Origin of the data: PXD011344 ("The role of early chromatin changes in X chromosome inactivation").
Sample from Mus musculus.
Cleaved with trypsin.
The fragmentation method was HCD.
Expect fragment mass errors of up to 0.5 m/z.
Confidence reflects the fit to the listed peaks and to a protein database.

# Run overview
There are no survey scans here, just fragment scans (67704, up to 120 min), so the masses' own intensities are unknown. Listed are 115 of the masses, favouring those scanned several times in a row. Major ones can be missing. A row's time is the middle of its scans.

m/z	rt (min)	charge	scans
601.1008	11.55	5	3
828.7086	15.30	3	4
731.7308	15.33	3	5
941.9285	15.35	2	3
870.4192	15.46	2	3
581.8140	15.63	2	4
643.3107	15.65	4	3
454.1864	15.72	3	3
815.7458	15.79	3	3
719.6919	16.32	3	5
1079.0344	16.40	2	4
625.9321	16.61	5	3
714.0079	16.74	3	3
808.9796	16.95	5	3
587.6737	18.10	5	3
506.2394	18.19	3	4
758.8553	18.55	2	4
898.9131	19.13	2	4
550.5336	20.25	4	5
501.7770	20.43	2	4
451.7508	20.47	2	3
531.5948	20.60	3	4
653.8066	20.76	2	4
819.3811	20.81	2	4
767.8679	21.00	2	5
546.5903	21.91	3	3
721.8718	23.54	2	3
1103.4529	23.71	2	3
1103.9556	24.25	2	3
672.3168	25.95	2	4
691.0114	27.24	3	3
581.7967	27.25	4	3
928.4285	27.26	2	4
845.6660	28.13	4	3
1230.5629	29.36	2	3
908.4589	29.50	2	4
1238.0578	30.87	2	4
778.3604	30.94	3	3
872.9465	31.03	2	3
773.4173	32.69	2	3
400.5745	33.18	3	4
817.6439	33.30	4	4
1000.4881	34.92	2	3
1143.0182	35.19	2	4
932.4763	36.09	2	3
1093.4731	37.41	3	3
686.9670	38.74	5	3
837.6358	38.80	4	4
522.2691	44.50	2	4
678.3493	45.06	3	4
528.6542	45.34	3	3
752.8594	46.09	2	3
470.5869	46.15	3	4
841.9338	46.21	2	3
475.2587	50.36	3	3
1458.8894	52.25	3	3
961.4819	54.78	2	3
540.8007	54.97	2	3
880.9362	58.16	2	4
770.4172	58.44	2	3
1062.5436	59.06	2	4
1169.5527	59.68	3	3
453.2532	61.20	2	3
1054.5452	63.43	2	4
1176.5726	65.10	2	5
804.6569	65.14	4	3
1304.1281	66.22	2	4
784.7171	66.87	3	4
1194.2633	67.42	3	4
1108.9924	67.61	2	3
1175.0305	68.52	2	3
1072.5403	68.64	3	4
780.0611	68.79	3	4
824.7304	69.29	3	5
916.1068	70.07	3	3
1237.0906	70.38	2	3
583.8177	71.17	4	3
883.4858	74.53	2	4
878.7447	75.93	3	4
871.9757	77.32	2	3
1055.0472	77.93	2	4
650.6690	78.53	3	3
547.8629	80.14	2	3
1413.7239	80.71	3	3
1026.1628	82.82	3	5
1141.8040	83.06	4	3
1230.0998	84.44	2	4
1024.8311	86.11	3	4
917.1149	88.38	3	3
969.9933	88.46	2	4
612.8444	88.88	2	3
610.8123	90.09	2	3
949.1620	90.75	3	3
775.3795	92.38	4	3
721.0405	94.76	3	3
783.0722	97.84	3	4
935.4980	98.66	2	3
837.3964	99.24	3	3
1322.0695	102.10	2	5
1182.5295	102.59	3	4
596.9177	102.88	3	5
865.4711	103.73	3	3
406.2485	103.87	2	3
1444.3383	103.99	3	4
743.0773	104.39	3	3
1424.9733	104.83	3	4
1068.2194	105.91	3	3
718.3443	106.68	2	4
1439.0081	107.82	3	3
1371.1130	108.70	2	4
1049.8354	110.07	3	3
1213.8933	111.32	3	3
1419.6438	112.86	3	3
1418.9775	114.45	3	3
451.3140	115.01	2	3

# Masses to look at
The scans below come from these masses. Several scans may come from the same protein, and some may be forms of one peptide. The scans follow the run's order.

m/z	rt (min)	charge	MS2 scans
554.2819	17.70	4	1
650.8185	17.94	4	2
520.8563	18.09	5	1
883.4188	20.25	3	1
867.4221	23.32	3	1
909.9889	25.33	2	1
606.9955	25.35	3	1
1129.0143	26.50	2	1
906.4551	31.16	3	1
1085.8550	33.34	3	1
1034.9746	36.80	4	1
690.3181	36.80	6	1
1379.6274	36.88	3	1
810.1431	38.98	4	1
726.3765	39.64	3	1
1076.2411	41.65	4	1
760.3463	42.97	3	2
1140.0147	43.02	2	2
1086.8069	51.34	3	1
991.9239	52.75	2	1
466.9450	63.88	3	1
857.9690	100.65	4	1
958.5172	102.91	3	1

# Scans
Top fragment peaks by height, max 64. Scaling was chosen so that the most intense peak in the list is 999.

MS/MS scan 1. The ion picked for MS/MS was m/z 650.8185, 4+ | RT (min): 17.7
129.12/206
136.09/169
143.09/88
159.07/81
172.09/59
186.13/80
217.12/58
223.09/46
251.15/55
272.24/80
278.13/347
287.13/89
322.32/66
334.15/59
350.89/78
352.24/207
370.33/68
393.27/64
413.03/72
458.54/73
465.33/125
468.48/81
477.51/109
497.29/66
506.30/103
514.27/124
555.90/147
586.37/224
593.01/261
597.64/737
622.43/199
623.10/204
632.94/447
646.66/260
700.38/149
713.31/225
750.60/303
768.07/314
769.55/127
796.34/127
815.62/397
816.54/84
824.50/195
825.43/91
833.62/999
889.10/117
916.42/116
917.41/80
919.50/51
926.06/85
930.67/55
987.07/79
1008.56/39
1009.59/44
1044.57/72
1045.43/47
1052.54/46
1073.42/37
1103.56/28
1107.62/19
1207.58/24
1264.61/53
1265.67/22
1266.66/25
Fragment assignments:
632.94 y11 2+
815.62 y15-H2O 2+
278.13 y2
768.07 y14 2+
750.60 y21 3+
593.01 y16 3+
646.66 p-H2O 4+
352.24 b3
824.50 b8 or y15 2+
136.09 Y immonium
700.38 y6
796.34 y22 3+
465.33 b4
889.10 y16 2+
916.42 y8
477.51 b9 2+
506.30 y4
917.41 y8 iso1
350.89 y6 2+
1044.57 y9
322.32 y5 2+
393.27 y3
334.15 b3-H2O
1264.61 y11
1045.43 y9 iso1
1207.58 y10
1265.67 y11 iso1
Sequence: LTHLSSGKEIGNVGYQSEGHLDCR [secure, 99%]

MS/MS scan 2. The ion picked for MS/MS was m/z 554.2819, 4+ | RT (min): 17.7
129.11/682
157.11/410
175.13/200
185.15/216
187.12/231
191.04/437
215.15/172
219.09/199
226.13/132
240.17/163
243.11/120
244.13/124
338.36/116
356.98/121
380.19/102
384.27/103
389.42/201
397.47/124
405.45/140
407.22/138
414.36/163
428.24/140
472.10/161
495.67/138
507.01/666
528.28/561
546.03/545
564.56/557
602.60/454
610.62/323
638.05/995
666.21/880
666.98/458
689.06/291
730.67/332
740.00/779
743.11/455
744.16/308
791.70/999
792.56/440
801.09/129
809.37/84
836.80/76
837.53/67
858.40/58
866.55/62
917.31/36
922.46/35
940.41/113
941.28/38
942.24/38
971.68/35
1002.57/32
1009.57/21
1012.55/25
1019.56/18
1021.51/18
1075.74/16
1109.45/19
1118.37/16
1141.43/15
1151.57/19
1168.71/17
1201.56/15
Fragment assignments:
791.70 y14 2+
638.05 y11 2+
666.21 y18 3+
507.01 y9 2+
528.28 y14 3+
564.56 y10 2+
743.11 y13 2+
191.04 a2
157.11 y1-H2O
175.13 y1
219.09 b2
414.36 b8 2+ or y3-H2O
407.22 y7 2+
495.67 y13 3+
940.41 b9
809.37 b8-H2O
941.28 b9 iso1
922.46 b9-H2O
1012.55 y9
Sequence: DCGNDKPPLFDAQVGKPTRR [secure, 99%]

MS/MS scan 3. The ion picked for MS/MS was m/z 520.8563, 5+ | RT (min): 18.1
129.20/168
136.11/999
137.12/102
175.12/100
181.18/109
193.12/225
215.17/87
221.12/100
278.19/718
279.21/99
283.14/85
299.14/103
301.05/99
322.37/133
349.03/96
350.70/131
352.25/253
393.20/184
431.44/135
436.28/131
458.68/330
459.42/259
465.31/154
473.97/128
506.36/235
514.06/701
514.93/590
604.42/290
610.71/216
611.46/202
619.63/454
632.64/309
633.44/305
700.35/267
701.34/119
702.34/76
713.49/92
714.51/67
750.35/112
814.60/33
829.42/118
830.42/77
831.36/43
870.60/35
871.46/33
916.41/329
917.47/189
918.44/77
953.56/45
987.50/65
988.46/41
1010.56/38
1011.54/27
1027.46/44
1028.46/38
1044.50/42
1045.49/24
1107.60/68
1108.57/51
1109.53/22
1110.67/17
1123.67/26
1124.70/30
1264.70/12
The same neutral mass as scan 1, in a different charge state and at about the same time. The peaks in common include scan 1's y3, y4, y5 2+, y6, y6 2+, y8, y9 and y11.
Fragment assignments:
136.11 Y immonium
278.19 y2
619.63 b12 2+
458.68 y8 2+
916.41 y8
604.42 y10 2+
700.35 y6
352.25 b3
506.36 y4
917.47 y8 iso1
393.20 y3
465.31 b4
322.37 y5 2+
350.70 y6 2+
701.34 y6 iso1
829.42 y7
175.12 y1
215.17 b2
830.42 y7 iso1
953.56 b9
1027.46 y9-NH3
1044.50 y9
1123.67 b11
1045.49 y9 iso1
1264.70 y11
Sequence: LTHLSSGKEIGNVGYQSEGHLDCR [secure, 99%]

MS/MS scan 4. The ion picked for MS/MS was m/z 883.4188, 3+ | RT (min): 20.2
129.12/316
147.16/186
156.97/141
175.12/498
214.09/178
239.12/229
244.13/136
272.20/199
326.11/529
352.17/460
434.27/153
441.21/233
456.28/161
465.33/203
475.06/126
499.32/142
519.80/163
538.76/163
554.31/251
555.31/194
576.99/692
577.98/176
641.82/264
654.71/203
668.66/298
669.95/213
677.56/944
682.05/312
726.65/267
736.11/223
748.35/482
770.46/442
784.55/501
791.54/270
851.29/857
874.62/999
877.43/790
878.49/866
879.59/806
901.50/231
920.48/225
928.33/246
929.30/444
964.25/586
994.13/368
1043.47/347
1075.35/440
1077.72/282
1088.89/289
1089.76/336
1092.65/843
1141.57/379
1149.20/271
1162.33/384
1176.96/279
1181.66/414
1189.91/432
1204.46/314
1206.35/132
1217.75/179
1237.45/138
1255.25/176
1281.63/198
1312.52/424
Compared with scan 3, this peptide measures about 47.99 Da heavier. Recurring here: scan 3's b3, b4 and y1. Shifted by that mass: that scan's y2 to 326.11, y3 to 441.21, y4 to 554.31, y6 to 748.35, y8 to 964.25.
Fragment assignments:
1092.65 y20 2+
964.25 y8
326.11 y2
175.12 y1
748.35 y6
352.17 b3
1312.52 y11
1162.33 b22 2+
668.66 b13 2+
1149.20 y21 2+
554.31 y4
441.21 y3
465.33 b4
1217.75 y22 2+
519.80 b15 3+
1237.45 y10-H2O or b23 2+
Sequence: LTHLSSGKEIGNVGYQSEGHLDC(triox)R [probable, 90%]

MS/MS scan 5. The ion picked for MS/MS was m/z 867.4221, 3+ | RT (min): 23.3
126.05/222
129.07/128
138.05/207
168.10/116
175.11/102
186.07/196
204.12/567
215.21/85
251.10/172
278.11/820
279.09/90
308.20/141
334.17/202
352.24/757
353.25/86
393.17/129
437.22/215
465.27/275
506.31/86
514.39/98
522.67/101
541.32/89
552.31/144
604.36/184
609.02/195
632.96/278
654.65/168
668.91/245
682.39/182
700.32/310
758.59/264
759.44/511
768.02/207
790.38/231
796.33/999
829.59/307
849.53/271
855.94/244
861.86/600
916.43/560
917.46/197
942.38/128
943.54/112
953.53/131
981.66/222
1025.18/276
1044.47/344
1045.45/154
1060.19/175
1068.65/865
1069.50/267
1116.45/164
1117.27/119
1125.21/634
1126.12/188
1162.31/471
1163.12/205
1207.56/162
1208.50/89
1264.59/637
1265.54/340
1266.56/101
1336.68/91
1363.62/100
The same neutral mass as scan 1, at another charge, but 6 min later. Shared peaks include scan 1's y6, y8, y9, y10, y11, y11 2+, y14 2+ and y22 3+.
Fragment assignments:
796.33 y22 3+
1068.65 y20 2+
278.11 y2
352.24 b3
1264.59 y11
1125.21 y21 2+
916.43 y8
1162.31 b22 2+
1044.47 y9
1265.54 y11 iso1
700.32 y6
632.96 y11 2+
1025.18 y19 2+
465.27 b4
668.91 b13 2+
981.66 y18 2+
768.02 y14 2+
334.17 b3-H2O
917.46 y8 iso1
604.36 y10 2+
682.39 y12 2+ or y6-H2O
1207.56 y10
1045.45 y9 iso1
552.31 b5
953.53 b9
393.17 y3
175.11 y1
1363.62 y12
1336.68 b13
1208.50 y10 iso1
506.31 y4
353.25 b3 iso1
215.21 b2
Sequence: LTHLSSGKEIGNVGYQSEGHLDCR [secure, 99%]

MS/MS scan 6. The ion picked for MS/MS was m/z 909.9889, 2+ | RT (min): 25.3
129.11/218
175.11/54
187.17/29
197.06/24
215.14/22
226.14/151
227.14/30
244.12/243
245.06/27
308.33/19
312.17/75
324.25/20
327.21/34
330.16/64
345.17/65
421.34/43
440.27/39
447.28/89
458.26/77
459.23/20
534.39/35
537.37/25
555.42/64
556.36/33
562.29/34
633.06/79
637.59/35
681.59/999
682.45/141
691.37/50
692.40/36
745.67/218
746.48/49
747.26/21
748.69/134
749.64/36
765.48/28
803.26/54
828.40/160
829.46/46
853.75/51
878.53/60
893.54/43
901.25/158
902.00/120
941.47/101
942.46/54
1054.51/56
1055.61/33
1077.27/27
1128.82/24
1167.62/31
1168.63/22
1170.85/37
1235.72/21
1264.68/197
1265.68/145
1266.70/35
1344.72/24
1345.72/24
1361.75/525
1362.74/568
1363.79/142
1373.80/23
Fragment assignments:
681.59 y12 2+
1361.75 y12
745.67 y13 2+
1264.68 y11
828.40 y7
901.25 p-H2O 2+
1265.68 y11 iso1
941.47 y8
447.28 y4
458.26 b4
312.17 b3-H2O
555.42 b5
330.16 b3
878.53 b8
1054.51 y9
942.46 y8 iso1
175.11 y1
691.37 y6
829.46 y7 iso1
440.27 b4-H2O
562.29 y5
1055.61 y9 iso1
1167.62 y10
187.17 a2
765.48 b7
537.37 b5-H2O
1128.82 b10
197.06 b2-H2O
1168.63 y10 iso1
215.14 b2
459.23 b4 iso1
Sequence: LTDKPPLLIHEDNSAR [secure, 99%]

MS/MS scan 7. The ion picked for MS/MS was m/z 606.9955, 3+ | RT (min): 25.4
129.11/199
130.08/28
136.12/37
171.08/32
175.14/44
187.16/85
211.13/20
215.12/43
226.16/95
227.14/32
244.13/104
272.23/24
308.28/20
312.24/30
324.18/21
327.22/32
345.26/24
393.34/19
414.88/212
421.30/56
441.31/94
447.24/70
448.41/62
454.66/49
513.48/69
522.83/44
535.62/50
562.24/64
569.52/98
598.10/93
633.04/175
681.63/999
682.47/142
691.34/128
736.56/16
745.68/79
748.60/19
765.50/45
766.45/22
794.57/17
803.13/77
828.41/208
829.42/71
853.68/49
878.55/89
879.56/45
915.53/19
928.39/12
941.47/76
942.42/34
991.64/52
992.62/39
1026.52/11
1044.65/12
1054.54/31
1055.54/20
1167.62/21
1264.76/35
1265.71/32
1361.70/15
Same neutral mass as scan 6, in a different charge state and at about the same time. Shared peaks include scan 6's y7, y8, y9, y10, y11, y12, y12 2+ and y13 2+.
Fragment assignments:
681.63 y12 2+
414.88 y7 2+
828.41 y7
633.04 y11 2+
691.34 y6
569.52 y15 3+
441.31 b4-NH3
878.55 b8
187.16 a2
745.68 y13 2+
803.13 y14 2+
941.47 y8
829.42 y7 iso1
447.24 y4
562.24 y5
991.64 b9
853.68 y15 2+
765.50 b7
879.56 b8 iso1
175.14 y1
215.12 b2
992.62 b9 iso1
1264.76 y11
942.42 y8 iso1
1265.71 y11 iso1
1054.54 y9
312.24 b3-H2O
766.45 b7 iso1
1167.62 y10
1055.54 y9 iso1
1361.70 y12
Sequence: LTDKPPLLIHEDNSAR [secure, 99%]

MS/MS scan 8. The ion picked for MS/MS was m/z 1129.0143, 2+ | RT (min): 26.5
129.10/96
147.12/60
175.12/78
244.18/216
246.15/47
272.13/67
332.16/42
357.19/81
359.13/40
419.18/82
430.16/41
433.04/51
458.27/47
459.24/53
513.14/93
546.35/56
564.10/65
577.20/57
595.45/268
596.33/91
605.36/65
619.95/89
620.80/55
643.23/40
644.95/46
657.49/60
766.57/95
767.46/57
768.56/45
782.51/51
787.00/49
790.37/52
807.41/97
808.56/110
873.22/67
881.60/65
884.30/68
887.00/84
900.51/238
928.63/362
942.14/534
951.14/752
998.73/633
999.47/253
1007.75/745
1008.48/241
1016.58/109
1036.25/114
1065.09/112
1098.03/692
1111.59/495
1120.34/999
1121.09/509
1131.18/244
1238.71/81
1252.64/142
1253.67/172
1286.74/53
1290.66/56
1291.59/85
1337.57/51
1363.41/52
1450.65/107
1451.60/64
Fragment assignments:
1120.34 p-H2O 2+
951.14 b18 2+
1007.75 b19 2+
595.45 y5
900.51 b17 2+
244.18 y2 or a2
1450.65 b14
807.41 y7
129.10 a1 or y1-H2O
596.33 y5 iso1
357.19 y3
884.30 b8
272.13 b2
1451.60 b14 iso1
147.12 y1
1286.74 y12
790.37 y7-NH3
458.27 y4
430.16 b4
359.13 b3
Sequence: RDSAYGSFSTCSSTPDHTLPK [secure, 99%]

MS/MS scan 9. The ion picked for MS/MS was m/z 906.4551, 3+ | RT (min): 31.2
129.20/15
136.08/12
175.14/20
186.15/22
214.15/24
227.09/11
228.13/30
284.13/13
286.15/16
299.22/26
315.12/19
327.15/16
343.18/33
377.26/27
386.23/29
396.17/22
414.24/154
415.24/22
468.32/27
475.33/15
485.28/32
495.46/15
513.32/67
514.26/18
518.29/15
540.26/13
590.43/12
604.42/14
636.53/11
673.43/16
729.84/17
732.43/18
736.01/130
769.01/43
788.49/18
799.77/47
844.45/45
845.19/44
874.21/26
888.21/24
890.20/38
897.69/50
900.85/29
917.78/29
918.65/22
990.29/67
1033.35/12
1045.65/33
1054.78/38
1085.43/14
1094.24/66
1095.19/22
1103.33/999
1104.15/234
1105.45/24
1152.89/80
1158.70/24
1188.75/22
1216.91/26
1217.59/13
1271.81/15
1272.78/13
Fragment assignments:
1103.33 y19 2+
414.24 b5
736.01 y19 3+
1152.89 y20 2+
513.32 b6
990.29 y17 2+
1094.24 y19-H2O 2+
1054.78 y18 2+
1045.65 y18-H2O 2+
343.18 b4
485.28 a6
1216.91 y22 2+
415.24 b5 iso1
396.17 b5-H2O
514.26 b6 iso1
Sequence: ADVGAVPEGSFPSTYKEHLKEAQTR [secure, 99%]

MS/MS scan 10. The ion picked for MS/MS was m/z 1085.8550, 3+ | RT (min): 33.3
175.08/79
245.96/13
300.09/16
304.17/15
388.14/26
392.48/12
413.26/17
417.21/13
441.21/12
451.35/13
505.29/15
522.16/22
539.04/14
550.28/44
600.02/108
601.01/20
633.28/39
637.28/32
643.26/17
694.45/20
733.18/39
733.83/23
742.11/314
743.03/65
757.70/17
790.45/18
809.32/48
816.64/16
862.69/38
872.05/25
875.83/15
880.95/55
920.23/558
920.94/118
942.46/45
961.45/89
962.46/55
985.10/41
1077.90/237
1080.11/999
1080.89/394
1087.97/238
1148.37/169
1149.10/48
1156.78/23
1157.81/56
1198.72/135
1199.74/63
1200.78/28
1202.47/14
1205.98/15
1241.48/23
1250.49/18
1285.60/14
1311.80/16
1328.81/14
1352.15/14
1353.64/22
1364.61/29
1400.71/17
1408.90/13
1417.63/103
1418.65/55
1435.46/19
Fragment assignments:
920.23 y15 2+
742.11 y11 2+
1148.37 y19 2+
1417.63 b13
961.45 b9
1157.81 b21 2+
962.46 b9 iso1
1418.65 b13 iso1
942.46 y7
388.14 b4
1353.64 y23 2+
Sequence: SSGRYHSADDILDAGLDQQQRPQYIHER [probable, 90%]

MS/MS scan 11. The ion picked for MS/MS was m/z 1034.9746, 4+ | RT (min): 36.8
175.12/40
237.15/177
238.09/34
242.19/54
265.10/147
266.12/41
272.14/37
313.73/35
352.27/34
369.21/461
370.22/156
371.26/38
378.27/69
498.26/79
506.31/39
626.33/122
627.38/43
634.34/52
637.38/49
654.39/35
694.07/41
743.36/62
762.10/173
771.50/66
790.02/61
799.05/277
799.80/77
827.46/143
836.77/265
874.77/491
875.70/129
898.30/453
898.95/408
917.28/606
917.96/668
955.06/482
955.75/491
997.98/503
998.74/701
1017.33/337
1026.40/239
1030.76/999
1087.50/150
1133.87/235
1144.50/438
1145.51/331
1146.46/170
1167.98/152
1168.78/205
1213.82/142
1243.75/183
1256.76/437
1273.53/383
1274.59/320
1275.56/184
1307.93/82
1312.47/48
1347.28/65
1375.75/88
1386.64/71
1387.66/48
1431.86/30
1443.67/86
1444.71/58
Fragment assignments:
1030.76 p-H2O 4+
917.28 b24 3+
997.98 b26 3+
874.77 b22 3+
955.06 b16 2+ or b25 3+
369.21 y3
898.30 b23 3+
799.05 b20 3+
836.77 b21 3+
1133.87 b19 2+ or b31 3+
1168.78 y32 3+
1243.75 y23 2+
237.15 a2
762.10 b13 2+
370.22 y3 iso1
265.10 b2
626.33 y5
1307.93 y24 2+
498.26 y4
378.27 b3
771.50 b6
743.36 a6
634.34 b5
627.38 y5 iso1
175.12 y1
506.31 b4
272.14 y2
313.73 y5 2+
352.27 y3-NH3
1431.86 b25 2+
Sequence: TYLQQHEETPASHEKEGYHQLNAGIEGCCSGIQEPPR [secure, 99%]

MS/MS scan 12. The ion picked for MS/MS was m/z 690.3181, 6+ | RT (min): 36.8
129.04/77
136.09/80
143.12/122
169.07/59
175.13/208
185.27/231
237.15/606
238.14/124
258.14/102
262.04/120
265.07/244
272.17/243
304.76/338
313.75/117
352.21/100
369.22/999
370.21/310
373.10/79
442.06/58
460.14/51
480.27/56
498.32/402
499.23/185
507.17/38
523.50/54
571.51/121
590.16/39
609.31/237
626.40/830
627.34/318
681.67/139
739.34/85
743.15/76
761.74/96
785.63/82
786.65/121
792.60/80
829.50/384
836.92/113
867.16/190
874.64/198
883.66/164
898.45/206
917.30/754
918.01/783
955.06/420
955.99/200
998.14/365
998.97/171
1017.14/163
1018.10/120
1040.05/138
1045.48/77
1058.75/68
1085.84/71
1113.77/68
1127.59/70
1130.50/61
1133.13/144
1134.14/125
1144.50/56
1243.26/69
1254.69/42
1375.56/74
Same neutral mass as scan 11, at another charge and at about the same time. Recurring here: that scan's b24 3+, b26 3+, y1, y2, y3, y4, y5 and y5 2+.
Fragment assignments:
369.22 y3
626.40 y5
918.01 y25 3+
917.30 b24 3+
237.15 a2
955.06 b16 2+ or b25 3+
498.32 y4
829.50 y23 3+
998.14 b26 3+
627.34 y5 iso1
370.21 y3 iso1
265.07 b2
272.17 y2
609.31 y5-NH3
185.27 y3 2+
175.13 y1
898.45 b23 3+
874.64 b22 3+
883.66 y8
1017.14 b27 3+
313.75 y5 2+
352.21 y3-NH3
761.74 b13 2+
739.34 y6
136.09 Y immonium
1130.50 b9
480.27 y4-H2O
Sequence: TYLQQHEETPASHEKEGYHQLNAGIEGCCSGIQEPPR [secure, 99%]

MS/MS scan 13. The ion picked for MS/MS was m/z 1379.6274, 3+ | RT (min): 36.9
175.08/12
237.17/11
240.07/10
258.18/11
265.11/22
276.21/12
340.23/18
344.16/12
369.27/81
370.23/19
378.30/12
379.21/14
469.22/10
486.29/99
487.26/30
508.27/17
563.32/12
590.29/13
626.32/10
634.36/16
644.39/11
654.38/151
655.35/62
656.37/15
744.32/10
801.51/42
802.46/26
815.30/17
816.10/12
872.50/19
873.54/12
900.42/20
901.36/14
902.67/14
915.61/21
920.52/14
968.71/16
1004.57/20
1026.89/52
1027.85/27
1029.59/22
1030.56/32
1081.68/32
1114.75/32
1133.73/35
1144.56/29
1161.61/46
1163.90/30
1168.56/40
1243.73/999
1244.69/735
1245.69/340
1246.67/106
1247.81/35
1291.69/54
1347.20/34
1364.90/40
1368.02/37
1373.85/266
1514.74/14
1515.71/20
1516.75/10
Same neutral mass as scan 11, at another charge and at about the same time. Recurring here: that scan's b2, y3, y23 2+ and y32 3+.
Fragment assignments:
1243.73 y23 2+
1373.85 p-H2O 3+
369.27 y3
1291.69 y35 3+
1168.56 y32 3+
1029.59 b8
265.11 b2
1515.71 b27-H2O 2+
900.42 b7
370.23 y3 iso1
901.36 b7 iso1
Sequence: TYLQQHEETPASHEKEGYHQLNAGIEGCCSGIQEPPR [probable, 90%]

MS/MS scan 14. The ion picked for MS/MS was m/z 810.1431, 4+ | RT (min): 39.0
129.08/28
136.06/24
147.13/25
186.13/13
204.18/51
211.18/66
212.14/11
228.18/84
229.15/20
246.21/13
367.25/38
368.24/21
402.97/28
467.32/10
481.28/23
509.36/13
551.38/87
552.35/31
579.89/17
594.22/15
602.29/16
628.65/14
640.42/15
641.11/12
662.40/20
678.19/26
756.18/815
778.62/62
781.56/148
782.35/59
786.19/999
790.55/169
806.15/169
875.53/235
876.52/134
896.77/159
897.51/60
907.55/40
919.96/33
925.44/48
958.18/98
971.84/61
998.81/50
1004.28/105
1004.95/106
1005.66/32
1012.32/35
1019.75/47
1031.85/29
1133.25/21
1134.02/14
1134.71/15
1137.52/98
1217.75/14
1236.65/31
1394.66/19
Fragment assignments:
756.18 b22-H3PO4 3+
875.53 y8
896.77 y25 3+
876.52 y8 iso1
958.18 b27 3+
551.38 b5
228.18 b2
211.18 b2-NH3
778.62 y7
204.18 y2
367.25 y3
552.35 b5 iso1
402.97 b7 2+
129.08 y1-H2O
147.13 y1
136.06 Y immonium
481.28 y4
1133.25 b22-H3PO4 2+
Sequence: ARPPEPRPPSTPAPPVRDSCSS(ph)PPSLNYGK [uncertain, 55%]; or ARPPEPRPPSTPAPPVRDSCS(ph)SPPSLNYGK [outside chance, 20%]; or ARPPEPRPPSTPAPPVRDS(ph)CSSPPSLNYGK [outside chance, 10%]; or ARPPEPRPPST(ph)PAPPVRDSCSSPPSLNYGK [outside chance, 5%]
The doubt is over which residue is modified.

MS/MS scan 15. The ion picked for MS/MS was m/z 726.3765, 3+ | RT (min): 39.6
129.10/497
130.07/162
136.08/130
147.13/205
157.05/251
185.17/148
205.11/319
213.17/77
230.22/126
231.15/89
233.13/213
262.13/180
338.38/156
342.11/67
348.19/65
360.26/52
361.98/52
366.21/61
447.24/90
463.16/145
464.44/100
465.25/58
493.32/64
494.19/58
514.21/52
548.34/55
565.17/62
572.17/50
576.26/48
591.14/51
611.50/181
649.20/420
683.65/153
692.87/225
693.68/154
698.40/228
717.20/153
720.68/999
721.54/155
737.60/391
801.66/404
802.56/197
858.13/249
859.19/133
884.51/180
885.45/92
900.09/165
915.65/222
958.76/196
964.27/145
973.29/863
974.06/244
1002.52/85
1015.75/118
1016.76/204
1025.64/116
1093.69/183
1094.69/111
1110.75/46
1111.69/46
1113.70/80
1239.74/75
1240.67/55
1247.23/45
Fragment assignments:
720.68 p-H2O 3+
973.29 y17 2+
129.10 y1-H2O
649.20 y17 3+
801.66 y14 2+
737.60 y13 2+
205.11 a2
858.13 y15 2+
692.87 y18 3+
915.65 y16 2+
233.13 b2
147.13 y1
958.76 b17 2+
262.13 y2
463.16 b4
964.27 y17-H2O 2+
1015.75 y9
447.24 y4
1239.74 y11-H2O
348.19 b3
565.17 y10 2+
1240.67 y11-H2O iso1
548.34 a5
576.26 b5
1111.69 y10-NH3
1110.75 y10-H2O
Sequence: TMDDLKSEELAREIVGKDK [secure, 99%]

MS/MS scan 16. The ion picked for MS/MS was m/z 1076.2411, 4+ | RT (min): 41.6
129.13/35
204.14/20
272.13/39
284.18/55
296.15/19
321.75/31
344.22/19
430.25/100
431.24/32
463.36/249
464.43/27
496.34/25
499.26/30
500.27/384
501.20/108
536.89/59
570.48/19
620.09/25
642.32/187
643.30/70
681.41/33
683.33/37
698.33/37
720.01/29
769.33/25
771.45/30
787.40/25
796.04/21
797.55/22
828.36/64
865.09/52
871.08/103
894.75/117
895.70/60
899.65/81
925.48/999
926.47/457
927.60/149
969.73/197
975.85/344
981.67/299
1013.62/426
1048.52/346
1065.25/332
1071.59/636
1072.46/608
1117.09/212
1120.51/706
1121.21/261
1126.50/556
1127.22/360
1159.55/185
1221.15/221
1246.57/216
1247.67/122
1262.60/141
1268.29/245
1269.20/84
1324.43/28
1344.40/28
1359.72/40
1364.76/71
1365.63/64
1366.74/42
Fragment assignments:
925.48 y9
1071.59 p-H2O 4+
1126.50 b31 3+
926.47 y9 iso1
500.27 b4
1127.22 b20-H2O 2+
1048.52 b29 3+
1065.25 y30 3+
463.36 y9 2+
1268.29 y36 3+
1246.57 y12
642.32 y6
1159.55 y11
1247.67 y12 iso1
894.75 b24 3+
501.20 b4 iso1
871.08 b23 3+
430.25 y4
643.30 y6 iso1
828.36 y8
536.89 y10 2+
698.33 b6
129.13 a1
681.41 b6-NH3
431.24 y4 iso1
321.75 y6 2+
771.45 y7
Sequence: RDLDPTPADQYSGPSEHRTFDHSASSSLSSFPGEPDSAPR with an M+1 precursor [favoured, 75%]; or RDLDPTPADQYSGPSEHR(cit)TFDHSASSSLSSFPGEPDSAPR [outside chance, 10%]
A deamidated peptide is hard to tell from a heavier isotope of the unmodified one.

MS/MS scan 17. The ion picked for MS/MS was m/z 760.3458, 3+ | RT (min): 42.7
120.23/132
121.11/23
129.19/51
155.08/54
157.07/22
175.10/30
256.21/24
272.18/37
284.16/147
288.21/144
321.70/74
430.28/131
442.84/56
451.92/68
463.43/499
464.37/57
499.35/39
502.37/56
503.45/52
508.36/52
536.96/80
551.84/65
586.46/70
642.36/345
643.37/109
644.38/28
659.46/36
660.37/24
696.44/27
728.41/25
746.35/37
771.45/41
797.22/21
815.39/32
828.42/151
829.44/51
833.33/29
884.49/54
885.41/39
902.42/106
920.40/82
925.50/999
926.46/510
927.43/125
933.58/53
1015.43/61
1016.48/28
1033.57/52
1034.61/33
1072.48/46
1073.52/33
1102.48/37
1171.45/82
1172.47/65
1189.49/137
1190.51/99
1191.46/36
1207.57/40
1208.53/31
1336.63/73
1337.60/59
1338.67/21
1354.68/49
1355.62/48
Fragment assignments:
925.50 y9
926.46 y9 iso1
463.43 y9 2+
642.36 y6
828.42 y8
1189.49 b12-H2O
120.23 F immonium
430.28 y4
643.37 y6 iso1
902.42 b9-H2O
1190.51 b12-H2O iso1
920.40 b9
536.96 y10 2+
321.70 y6 2+
1336.63 b13-H2O
1015.43 b10-H2O
1337.60 b13-H2O iso1
1033.57 b10
829.44 y8 iso1
1354.68 b13
1355.62 b13 iso1
1072.48 y10
771.45 y7
1207.57 b12
272.18 y2
1102.48 b11-H2O
746.35 b7
1073.52 y10 iso1
1034.61 b10 iso1
815.39 b8-H2O
1208.53 b12 iso1
175.10 y1
833.33 b8
1016.48 b10-H2O iso1
728.41 b7-H2O
Sequence: TFDHSASSSLSSFPGEPDSAPR [secure, 99%]

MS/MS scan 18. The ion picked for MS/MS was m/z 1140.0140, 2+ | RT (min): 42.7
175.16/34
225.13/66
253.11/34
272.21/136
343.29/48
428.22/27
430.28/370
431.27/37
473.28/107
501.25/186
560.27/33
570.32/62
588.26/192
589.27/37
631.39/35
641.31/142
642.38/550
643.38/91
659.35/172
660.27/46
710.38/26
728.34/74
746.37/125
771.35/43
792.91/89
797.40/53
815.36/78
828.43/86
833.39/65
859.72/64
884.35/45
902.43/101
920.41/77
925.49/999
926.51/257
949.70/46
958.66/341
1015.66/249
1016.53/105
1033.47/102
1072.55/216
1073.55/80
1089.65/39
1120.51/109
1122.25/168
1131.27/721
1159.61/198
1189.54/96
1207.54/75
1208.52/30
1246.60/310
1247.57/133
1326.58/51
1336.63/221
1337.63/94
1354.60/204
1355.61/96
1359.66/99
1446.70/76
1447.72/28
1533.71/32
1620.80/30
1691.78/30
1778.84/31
Same neutral mass as scan 17, at another charge and at about the same time. Shared peaks include scan 17's y1, y2, y4, y6, y7, y8, y9 and y10.
Fragment assignments:
925.49 y9
1131.27 p-H2O 2+
642.38 y6
430.28 y4
958.66 y19 2+
1246.60 y12
926.51 y9 iso1
1336.63 b13-H2O
1072.55 y10
1354.60 b13
1159.61 y11
588.26 b5
501.25 b4
659.35 b6
641.31 b6-H2O
272.21 y2
1247.57 y12 iso1
746.37 b7
1120.51 b11
473.28 a4
1033.47 b10
902.43 b9-H2O
1359.66 y13
1355.61 b13 iso1
1189.54 b12-H2O
1337.63 b13-H2O iso1
643.38 y6 iso1
828.43 y8
1073.55 y10 iso1
815.36 b8-H2O
920.41 b9
1446.70 y14
1207.54 b12
728.34 b7-H2O
833.39 b8
570.32 b5-H2O
1326.58 a13
343.29 y3
660.27 b6 iso1
771.35 y7
1089.65 y21 2+
589.27 b5 iso1
431.27 y4 iso1
631.39 a6
175.16 y1
560.27 a5
1533.71 y15
1778.84 y18
1620.80 y16
1208.52 b12 iso1
1691.78 y17
1447.72 y14 iso1
Sequence: TFDHSASSSLSSFPGEPDSAPR [secure, 99%]

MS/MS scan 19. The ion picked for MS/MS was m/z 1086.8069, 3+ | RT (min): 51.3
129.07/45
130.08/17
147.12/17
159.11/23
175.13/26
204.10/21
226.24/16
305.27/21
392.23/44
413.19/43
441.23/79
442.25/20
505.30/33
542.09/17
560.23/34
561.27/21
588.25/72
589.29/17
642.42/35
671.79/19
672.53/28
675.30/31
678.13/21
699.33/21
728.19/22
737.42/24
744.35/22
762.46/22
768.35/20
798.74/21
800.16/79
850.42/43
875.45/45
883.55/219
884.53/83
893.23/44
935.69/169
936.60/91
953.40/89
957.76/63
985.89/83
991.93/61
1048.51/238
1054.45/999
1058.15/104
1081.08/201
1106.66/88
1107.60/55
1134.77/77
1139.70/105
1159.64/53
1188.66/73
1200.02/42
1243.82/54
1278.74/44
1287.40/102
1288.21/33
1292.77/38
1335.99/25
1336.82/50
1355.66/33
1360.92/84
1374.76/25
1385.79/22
Fragment assignments:
1054.45 p-H3PO4 3+
883.55 y9
1081.08 p-H2O 3+
1139.70 b21-H3PO4 2+
1058.15 b20-H3PO4 2+
1287.40 y25-H3PO4 2+
1360.92 y26-H3PO4 2+
884.53 y9 iso1
985.89 y27 3+ or b27 3+
800.16 y15 2+
441.23 b4
1134.77 y22-H3PO4 2+
588.25 b5
1243.82 y24-H3PO4 2+
1159.64 y11
129.07 y1-H2O
875.45 b8-H2O
893.23 b8
392.23 y4
850.42 b16-H3PO4 2+
413.19 a4
1200.02 y23-H3PO4 2+
1292.77 y24 2+
642.42 y6
560.23 a5
505.30 y5
675.30 b6
1374.76 y13
762.46 b7
744.35 b7-H2O
305.27 y3
699.33 y7
768.35 y8-H2O
147.12 y1
589.29 b5 iso1
Sequence: TSDHFSSMGS(ph)IDSLDHSSQLYPSGHLSSAK [uncertain, 60%]; or TSDHFSSMGSIDS(ph)LDHSSQLYPSGHLSSAK [outside chance, 20%]; or TSDHFSSMGSIDSLDHS(ph)SQLYPSGHLSSAK [outside chance, 5%]
The doubt is over which residue is modified.

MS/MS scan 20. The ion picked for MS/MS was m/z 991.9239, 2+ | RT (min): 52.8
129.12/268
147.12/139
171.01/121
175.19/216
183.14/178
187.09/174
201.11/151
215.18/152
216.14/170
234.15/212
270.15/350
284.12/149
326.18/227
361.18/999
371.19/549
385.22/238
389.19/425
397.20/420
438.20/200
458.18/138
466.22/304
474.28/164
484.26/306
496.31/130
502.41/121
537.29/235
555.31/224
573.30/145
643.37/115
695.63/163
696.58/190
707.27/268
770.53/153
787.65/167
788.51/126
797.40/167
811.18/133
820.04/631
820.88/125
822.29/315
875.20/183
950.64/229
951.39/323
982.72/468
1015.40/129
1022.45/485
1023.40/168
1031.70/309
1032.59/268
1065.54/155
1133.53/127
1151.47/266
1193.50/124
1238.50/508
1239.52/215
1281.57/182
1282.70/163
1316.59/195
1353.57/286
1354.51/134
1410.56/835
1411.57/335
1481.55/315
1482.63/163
Fragment assignments:
361.18 y2
1410.56 y13
371.19 b4-H2O
1238.50 y11
1022.45 y9
982.72 p-H2O 2+
389.19 b4
270.15 b3-H2O
1411.57 y13 iso1
951.39 y8
822.29 y7
1481.55 y14
484.26 b5-H2O
1353.57 y12
707.27 y6
1151.47 y10
555.31 b6-H2O
175.19 y1
1239.52 y11 iso1
1023.40 y9 iso1
474.28 a5
1482.63 y14 iso1
573.30 b6
458.18 y3-H2O
1354.51 y12 iso1
1133.53 a12 or y10-H2O
502.41 b5
171.01 b2-H2O
Sequence: STVTLAGDSEAEDCAGDWR [secure, 99%]

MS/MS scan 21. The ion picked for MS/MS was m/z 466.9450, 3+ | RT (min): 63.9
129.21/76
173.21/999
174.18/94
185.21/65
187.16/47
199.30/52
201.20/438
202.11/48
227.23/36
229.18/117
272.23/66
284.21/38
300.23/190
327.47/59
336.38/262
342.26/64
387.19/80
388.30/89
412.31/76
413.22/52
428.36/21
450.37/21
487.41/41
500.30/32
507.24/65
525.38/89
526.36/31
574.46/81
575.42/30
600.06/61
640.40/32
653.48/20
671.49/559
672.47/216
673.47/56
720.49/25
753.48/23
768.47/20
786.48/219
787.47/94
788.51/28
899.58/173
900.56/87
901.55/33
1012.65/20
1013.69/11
Fragment assignments:
173.21 a2
671.49 y6
201.20 b2
336.38 y6 2+
786.48 y7
672.47 y6 iso1
899.58 y8
787.47 y7 iso1
388.30 y3
900.56 y8 iso1
574.46 y5
387.19 b4
129.21 y1-H2O
272.23 b3
600.06 y11 2+
487.41 y4
500.30 b5
575.42 y5 iso1
450.37 y8 2+
768.47 y7-H2O
653.48 y6-H2O
1012.65 y9
1013.69 y9 iso1
Sequence: SLADILDPSVKIK [secure, 99%]

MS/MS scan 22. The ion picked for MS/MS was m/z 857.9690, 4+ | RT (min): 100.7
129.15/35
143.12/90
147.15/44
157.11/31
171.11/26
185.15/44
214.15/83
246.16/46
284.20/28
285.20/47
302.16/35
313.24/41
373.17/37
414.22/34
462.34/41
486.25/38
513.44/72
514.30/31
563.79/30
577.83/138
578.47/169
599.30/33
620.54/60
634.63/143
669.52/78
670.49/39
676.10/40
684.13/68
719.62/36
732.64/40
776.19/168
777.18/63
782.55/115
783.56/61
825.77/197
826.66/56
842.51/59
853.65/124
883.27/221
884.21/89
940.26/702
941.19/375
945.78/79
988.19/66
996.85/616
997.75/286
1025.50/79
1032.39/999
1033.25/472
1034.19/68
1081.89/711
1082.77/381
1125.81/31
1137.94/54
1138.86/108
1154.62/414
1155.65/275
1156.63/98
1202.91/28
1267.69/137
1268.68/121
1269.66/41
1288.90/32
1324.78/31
Fragment assignments:
1032.39 y19 2+
1081.89 y20 2+
940.26 y17 2+ or b19 2+
996.85 y18 2+
1154.62 b12
1155.65 b12 iso1
883.27 y16 2+ or y25 3+
825.77 y15 2+
776.19 b16 2+ or y14 2+
634.63 b13 2+
577.83 b12 2+
1267.69 b13
1268.68 b13 iso1
782.55 b8
143.12 b2
214.15 b3
1025.50 b11
669.52 b7
513.44 b11 2+
783.56 b8 iso1
285.20 a4
246.16 y2
147.15 y1
462.34 y4
313.24 b4
670.49 b7 iso1
719.62 b15 2+
129.15 y1-H2O
1288.90 y24 2+
1202.91 y22 2+
Sequence: AAAVDKLLAGDEIVAINDVSLSGFRQEAICLVK [secure, 99%]

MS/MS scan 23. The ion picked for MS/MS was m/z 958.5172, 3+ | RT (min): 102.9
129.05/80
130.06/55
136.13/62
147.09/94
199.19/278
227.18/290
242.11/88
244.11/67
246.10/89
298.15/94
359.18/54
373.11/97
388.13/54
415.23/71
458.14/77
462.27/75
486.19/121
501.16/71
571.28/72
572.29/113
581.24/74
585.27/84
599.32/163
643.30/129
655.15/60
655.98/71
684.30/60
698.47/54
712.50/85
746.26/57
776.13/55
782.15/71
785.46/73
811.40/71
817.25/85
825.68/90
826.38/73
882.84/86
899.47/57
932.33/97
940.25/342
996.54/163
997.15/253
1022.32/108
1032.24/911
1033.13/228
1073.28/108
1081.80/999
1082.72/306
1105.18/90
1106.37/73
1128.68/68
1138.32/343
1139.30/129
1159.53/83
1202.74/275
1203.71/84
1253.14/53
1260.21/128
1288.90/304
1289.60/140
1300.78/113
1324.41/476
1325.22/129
Compared with scan 22, the neutral mass is about 555.32 Da lighter. Shared peaks include that scan's y1, y2, y4, y18 2+, y19 2+, y20 2+, y22 2+ and y24 2+. Moved by the same mass: that scan's b8 to 227.18 (b2 here), b12 to 599.32 (b6 here), b13 to 712.50 (b7 here).
Fragment assignments:
1081.80 y20 2+
1032.24 y19 2+
1324.41 y25 2+
1138.32 y21 2+
940.25 y17 2+
1288.90 y24 2+
227.18 b2
199.19 a2
1202.74 y22 2+
599.32 b6
996.54 y18 2+
1260.21 y23 2+
147.09 y1
298.15 b3
825.68 y15 2+ or b17-H2O 2+
246.10 y2
882.84 y16 2+
712.50 b7
129.05 y1-H2O
462.27 y4
581.24 b6-H2O
571.28 a6
811.40 b8
684.30 a7
776.13 y14 2+
359.18 y3
388.13 y7 2+
Sequence: LLAGDEIVAINDVSLSGFRQEAICLVK [secure, 99%]

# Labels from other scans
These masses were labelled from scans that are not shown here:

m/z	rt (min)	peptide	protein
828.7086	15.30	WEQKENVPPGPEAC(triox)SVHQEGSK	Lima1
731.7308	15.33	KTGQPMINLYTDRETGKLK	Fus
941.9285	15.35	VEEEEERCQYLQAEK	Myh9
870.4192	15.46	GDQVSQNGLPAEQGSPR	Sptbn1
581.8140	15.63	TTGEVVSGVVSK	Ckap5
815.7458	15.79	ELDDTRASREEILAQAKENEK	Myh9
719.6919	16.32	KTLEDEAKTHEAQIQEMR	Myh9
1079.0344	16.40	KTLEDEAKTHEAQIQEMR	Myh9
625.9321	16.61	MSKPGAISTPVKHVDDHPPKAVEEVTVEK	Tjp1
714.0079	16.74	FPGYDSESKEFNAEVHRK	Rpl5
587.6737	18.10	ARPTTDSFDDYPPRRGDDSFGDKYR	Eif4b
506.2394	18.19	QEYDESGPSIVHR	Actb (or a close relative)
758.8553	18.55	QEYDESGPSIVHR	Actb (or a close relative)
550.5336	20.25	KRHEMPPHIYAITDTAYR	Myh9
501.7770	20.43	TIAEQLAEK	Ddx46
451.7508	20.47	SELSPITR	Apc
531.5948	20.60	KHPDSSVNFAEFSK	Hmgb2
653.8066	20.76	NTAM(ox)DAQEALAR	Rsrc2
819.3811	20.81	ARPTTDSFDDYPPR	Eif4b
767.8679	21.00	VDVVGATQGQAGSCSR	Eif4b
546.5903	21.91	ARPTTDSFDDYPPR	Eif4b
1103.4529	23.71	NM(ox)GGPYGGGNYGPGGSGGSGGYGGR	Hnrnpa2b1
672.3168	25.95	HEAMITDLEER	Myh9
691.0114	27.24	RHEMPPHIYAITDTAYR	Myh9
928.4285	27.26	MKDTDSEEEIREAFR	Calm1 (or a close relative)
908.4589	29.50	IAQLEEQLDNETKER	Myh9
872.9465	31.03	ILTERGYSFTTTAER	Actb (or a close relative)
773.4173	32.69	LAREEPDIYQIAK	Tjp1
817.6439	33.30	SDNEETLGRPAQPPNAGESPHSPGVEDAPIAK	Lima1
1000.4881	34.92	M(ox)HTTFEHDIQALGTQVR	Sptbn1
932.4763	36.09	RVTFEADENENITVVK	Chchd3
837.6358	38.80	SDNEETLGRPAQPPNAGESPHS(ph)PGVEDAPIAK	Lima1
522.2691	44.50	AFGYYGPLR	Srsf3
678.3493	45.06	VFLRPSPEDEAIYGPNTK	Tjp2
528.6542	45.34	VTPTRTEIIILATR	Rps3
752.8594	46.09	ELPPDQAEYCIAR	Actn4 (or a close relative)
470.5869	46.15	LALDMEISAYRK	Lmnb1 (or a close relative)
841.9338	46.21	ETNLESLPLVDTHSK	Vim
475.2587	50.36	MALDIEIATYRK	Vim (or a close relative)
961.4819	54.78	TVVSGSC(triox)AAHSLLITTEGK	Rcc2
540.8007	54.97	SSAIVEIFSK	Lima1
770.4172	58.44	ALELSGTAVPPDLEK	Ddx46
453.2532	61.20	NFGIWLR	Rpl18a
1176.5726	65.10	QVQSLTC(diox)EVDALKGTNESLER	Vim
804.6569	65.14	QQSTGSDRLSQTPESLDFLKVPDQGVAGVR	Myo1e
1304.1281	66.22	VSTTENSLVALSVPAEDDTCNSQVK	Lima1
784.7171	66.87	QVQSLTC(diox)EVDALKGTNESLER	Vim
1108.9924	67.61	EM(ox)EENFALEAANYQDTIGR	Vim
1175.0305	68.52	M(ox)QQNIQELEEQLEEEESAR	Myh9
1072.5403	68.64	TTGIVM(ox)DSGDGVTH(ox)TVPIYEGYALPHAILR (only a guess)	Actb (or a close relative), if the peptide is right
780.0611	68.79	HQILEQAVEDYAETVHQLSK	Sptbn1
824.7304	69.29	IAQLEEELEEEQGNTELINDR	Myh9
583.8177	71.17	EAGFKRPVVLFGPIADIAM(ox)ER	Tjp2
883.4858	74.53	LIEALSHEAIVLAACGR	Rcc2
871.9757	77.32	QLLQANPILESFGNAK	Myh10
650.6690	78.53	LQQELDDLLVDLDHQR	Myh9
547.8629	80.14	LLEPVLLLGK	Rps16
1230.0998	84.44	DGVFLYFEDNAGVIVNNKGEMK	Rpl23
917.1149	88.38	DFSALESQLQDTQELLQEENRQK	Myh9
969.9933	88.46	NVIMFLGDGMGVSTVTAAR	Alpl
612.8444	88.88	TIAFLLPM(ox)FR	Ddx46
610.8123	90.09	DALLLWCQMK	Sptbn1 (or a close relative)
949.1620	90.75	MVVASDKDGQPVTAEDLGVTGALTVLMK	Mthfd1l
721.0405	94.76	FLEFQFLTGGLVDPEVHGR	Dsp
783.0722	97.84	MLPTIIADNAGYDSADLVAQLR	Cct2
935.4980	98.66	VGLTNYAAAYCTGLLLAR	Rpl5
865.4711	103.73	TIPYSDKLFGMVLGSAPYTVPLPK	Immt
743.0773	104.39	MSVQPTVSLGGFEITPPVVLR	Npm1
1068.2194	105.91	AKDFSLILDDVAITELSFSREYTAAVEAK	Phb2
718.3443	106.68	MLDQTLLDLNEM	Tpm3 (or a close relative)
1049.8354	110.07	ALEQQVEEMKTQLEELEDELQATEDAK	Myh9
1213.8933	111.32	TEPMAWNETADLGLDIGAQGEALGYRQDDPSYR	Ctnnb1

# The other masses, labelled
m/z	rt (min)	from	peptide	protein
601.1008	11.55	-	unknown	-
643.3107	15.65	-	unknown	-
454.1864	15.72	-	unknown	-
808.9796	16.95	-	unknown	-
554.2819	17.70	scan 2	DCGNDKPPLFDAQVGKPTRR	Shroom2
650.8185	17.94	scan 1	LTHLSSGKEIGNVGYQSEGHLDCR	Shroom2
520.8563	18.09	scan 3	LTHLSSGKEIGNVGYQSEGHLDCR	Shroom2
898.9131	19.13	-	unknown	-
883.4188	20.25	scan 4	LTHLSSGKEIGNVGYQSEGHLDC(triox)R	Shroom2
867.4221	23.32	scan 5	LTHLSSGKEIGNVGYQSEGHLDCR	Shroom2
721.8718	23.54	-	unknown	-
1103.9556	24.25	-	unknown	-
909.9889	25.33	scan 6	LTDKPPLLIHEDNSAR	Shroom2
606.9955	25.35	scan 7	LTDKPPLLIHEDNSAR	Shroom2
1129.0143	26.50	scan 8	RDSAYGSFSTCSSTPDHTLPK	Shroom2
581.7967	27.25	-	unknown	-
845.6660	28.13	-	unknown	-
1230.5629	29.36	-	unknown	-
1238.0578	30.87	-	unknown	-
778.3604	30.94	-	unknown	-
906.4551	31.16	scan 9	ADVGAVPEGSFPSTYKEHLKEAQTR	Shroom2
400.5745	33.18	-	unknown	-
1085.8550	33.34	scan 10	SSGRYHSADDILDAGLDQQQRPQYIHER	Shroom2
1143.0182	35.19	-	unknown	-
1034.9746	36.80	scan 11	TYLQQHEETPASHEKEGYHQLNAGIEGCCSGIQEPPR	Shroom2
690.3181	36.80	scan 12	TYLQQHEETPASHEKEGYHQLNAGIEGCCSGIQEPPR	Shroom2
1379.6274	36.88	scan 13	TYLQQHEETPASHEKEGYHQLNAGIEGCCSGIQEPPR	Shroom2
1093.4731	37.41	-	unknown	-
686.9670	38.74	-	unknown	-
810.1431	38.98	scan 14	ARPPEPRPPSTPAPPVRDSCSS(ph)PPSLNYGK (site uncertain)	Shroom2
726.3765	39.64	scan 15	TMDDLKSEELAREIVGKDK	Shroom2
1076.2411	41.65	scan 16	RDLDPTPADQYSGPSEHRTFDHSASSSLSSFPGEPDSAPR with an M+1 precursor (uncertain)	Shroom2
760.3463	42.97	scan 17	TFDHSASSSLSSFPGEPDSAPR	Shroom2
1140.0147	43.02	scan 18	TFDHSASSSLSSFPGEPDSAPR	Shroom2
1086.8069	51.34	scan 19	TSDHFSSMGS(ph)IDSLDHSSQLYPSGHLSSAK (site uncertain)	Shroom2
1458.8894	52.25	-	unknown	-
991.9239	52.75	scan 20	STVTLAGDSEAEDCAGDWR	Shroom2
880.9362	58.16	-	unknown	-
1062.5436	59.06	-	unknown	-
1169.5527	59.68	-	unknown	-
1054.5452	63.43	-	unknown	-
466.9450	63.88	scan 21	SLADILDPSVKIK	Shroom2
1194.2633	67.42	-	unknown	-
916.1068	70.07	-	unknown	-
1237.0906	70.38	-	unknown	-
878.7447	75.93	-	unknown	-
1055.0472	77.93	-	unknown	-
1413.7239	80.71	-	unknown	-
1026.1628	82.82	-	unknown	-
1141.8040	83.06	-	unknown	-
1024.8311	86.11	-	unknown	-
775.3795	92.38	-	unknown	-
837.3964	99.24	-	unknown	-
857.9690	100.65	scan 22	AAAVDKLLAGDEIVAINDVSLSGFRQEAICLVK	Shroom2
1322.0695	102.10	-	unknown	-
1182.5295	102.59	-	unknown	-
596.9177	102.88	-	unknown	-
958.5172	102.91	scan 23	LLAGDEIVAINDVSLSGFRQEAICLVK	Shroom2
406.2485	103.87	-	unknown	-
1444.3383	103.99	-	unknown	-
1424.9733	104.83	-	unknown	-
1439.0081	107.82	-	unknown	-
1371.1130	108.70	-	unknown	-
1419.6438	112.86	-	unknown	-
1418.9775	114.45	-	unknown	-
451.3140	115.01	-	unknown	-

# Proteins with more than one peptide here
- Scans 1, 2, 3, 4, 5, 6, 7, 8, 9, 10, 11, 12, 13, 14, 15, 16, 17, 18, 19, 20, 21, 22 and 23: 16 peptides of Protein Shroom2 (Shroom2, A2ALU4). These scans cover residues 62-94, 168-197, 211-231, 378-401, 539-575, 625-644, 668-711, 721-760, 929-956, 1051-1066, 1144-1173 and 1178-1209 of its 1481 residues.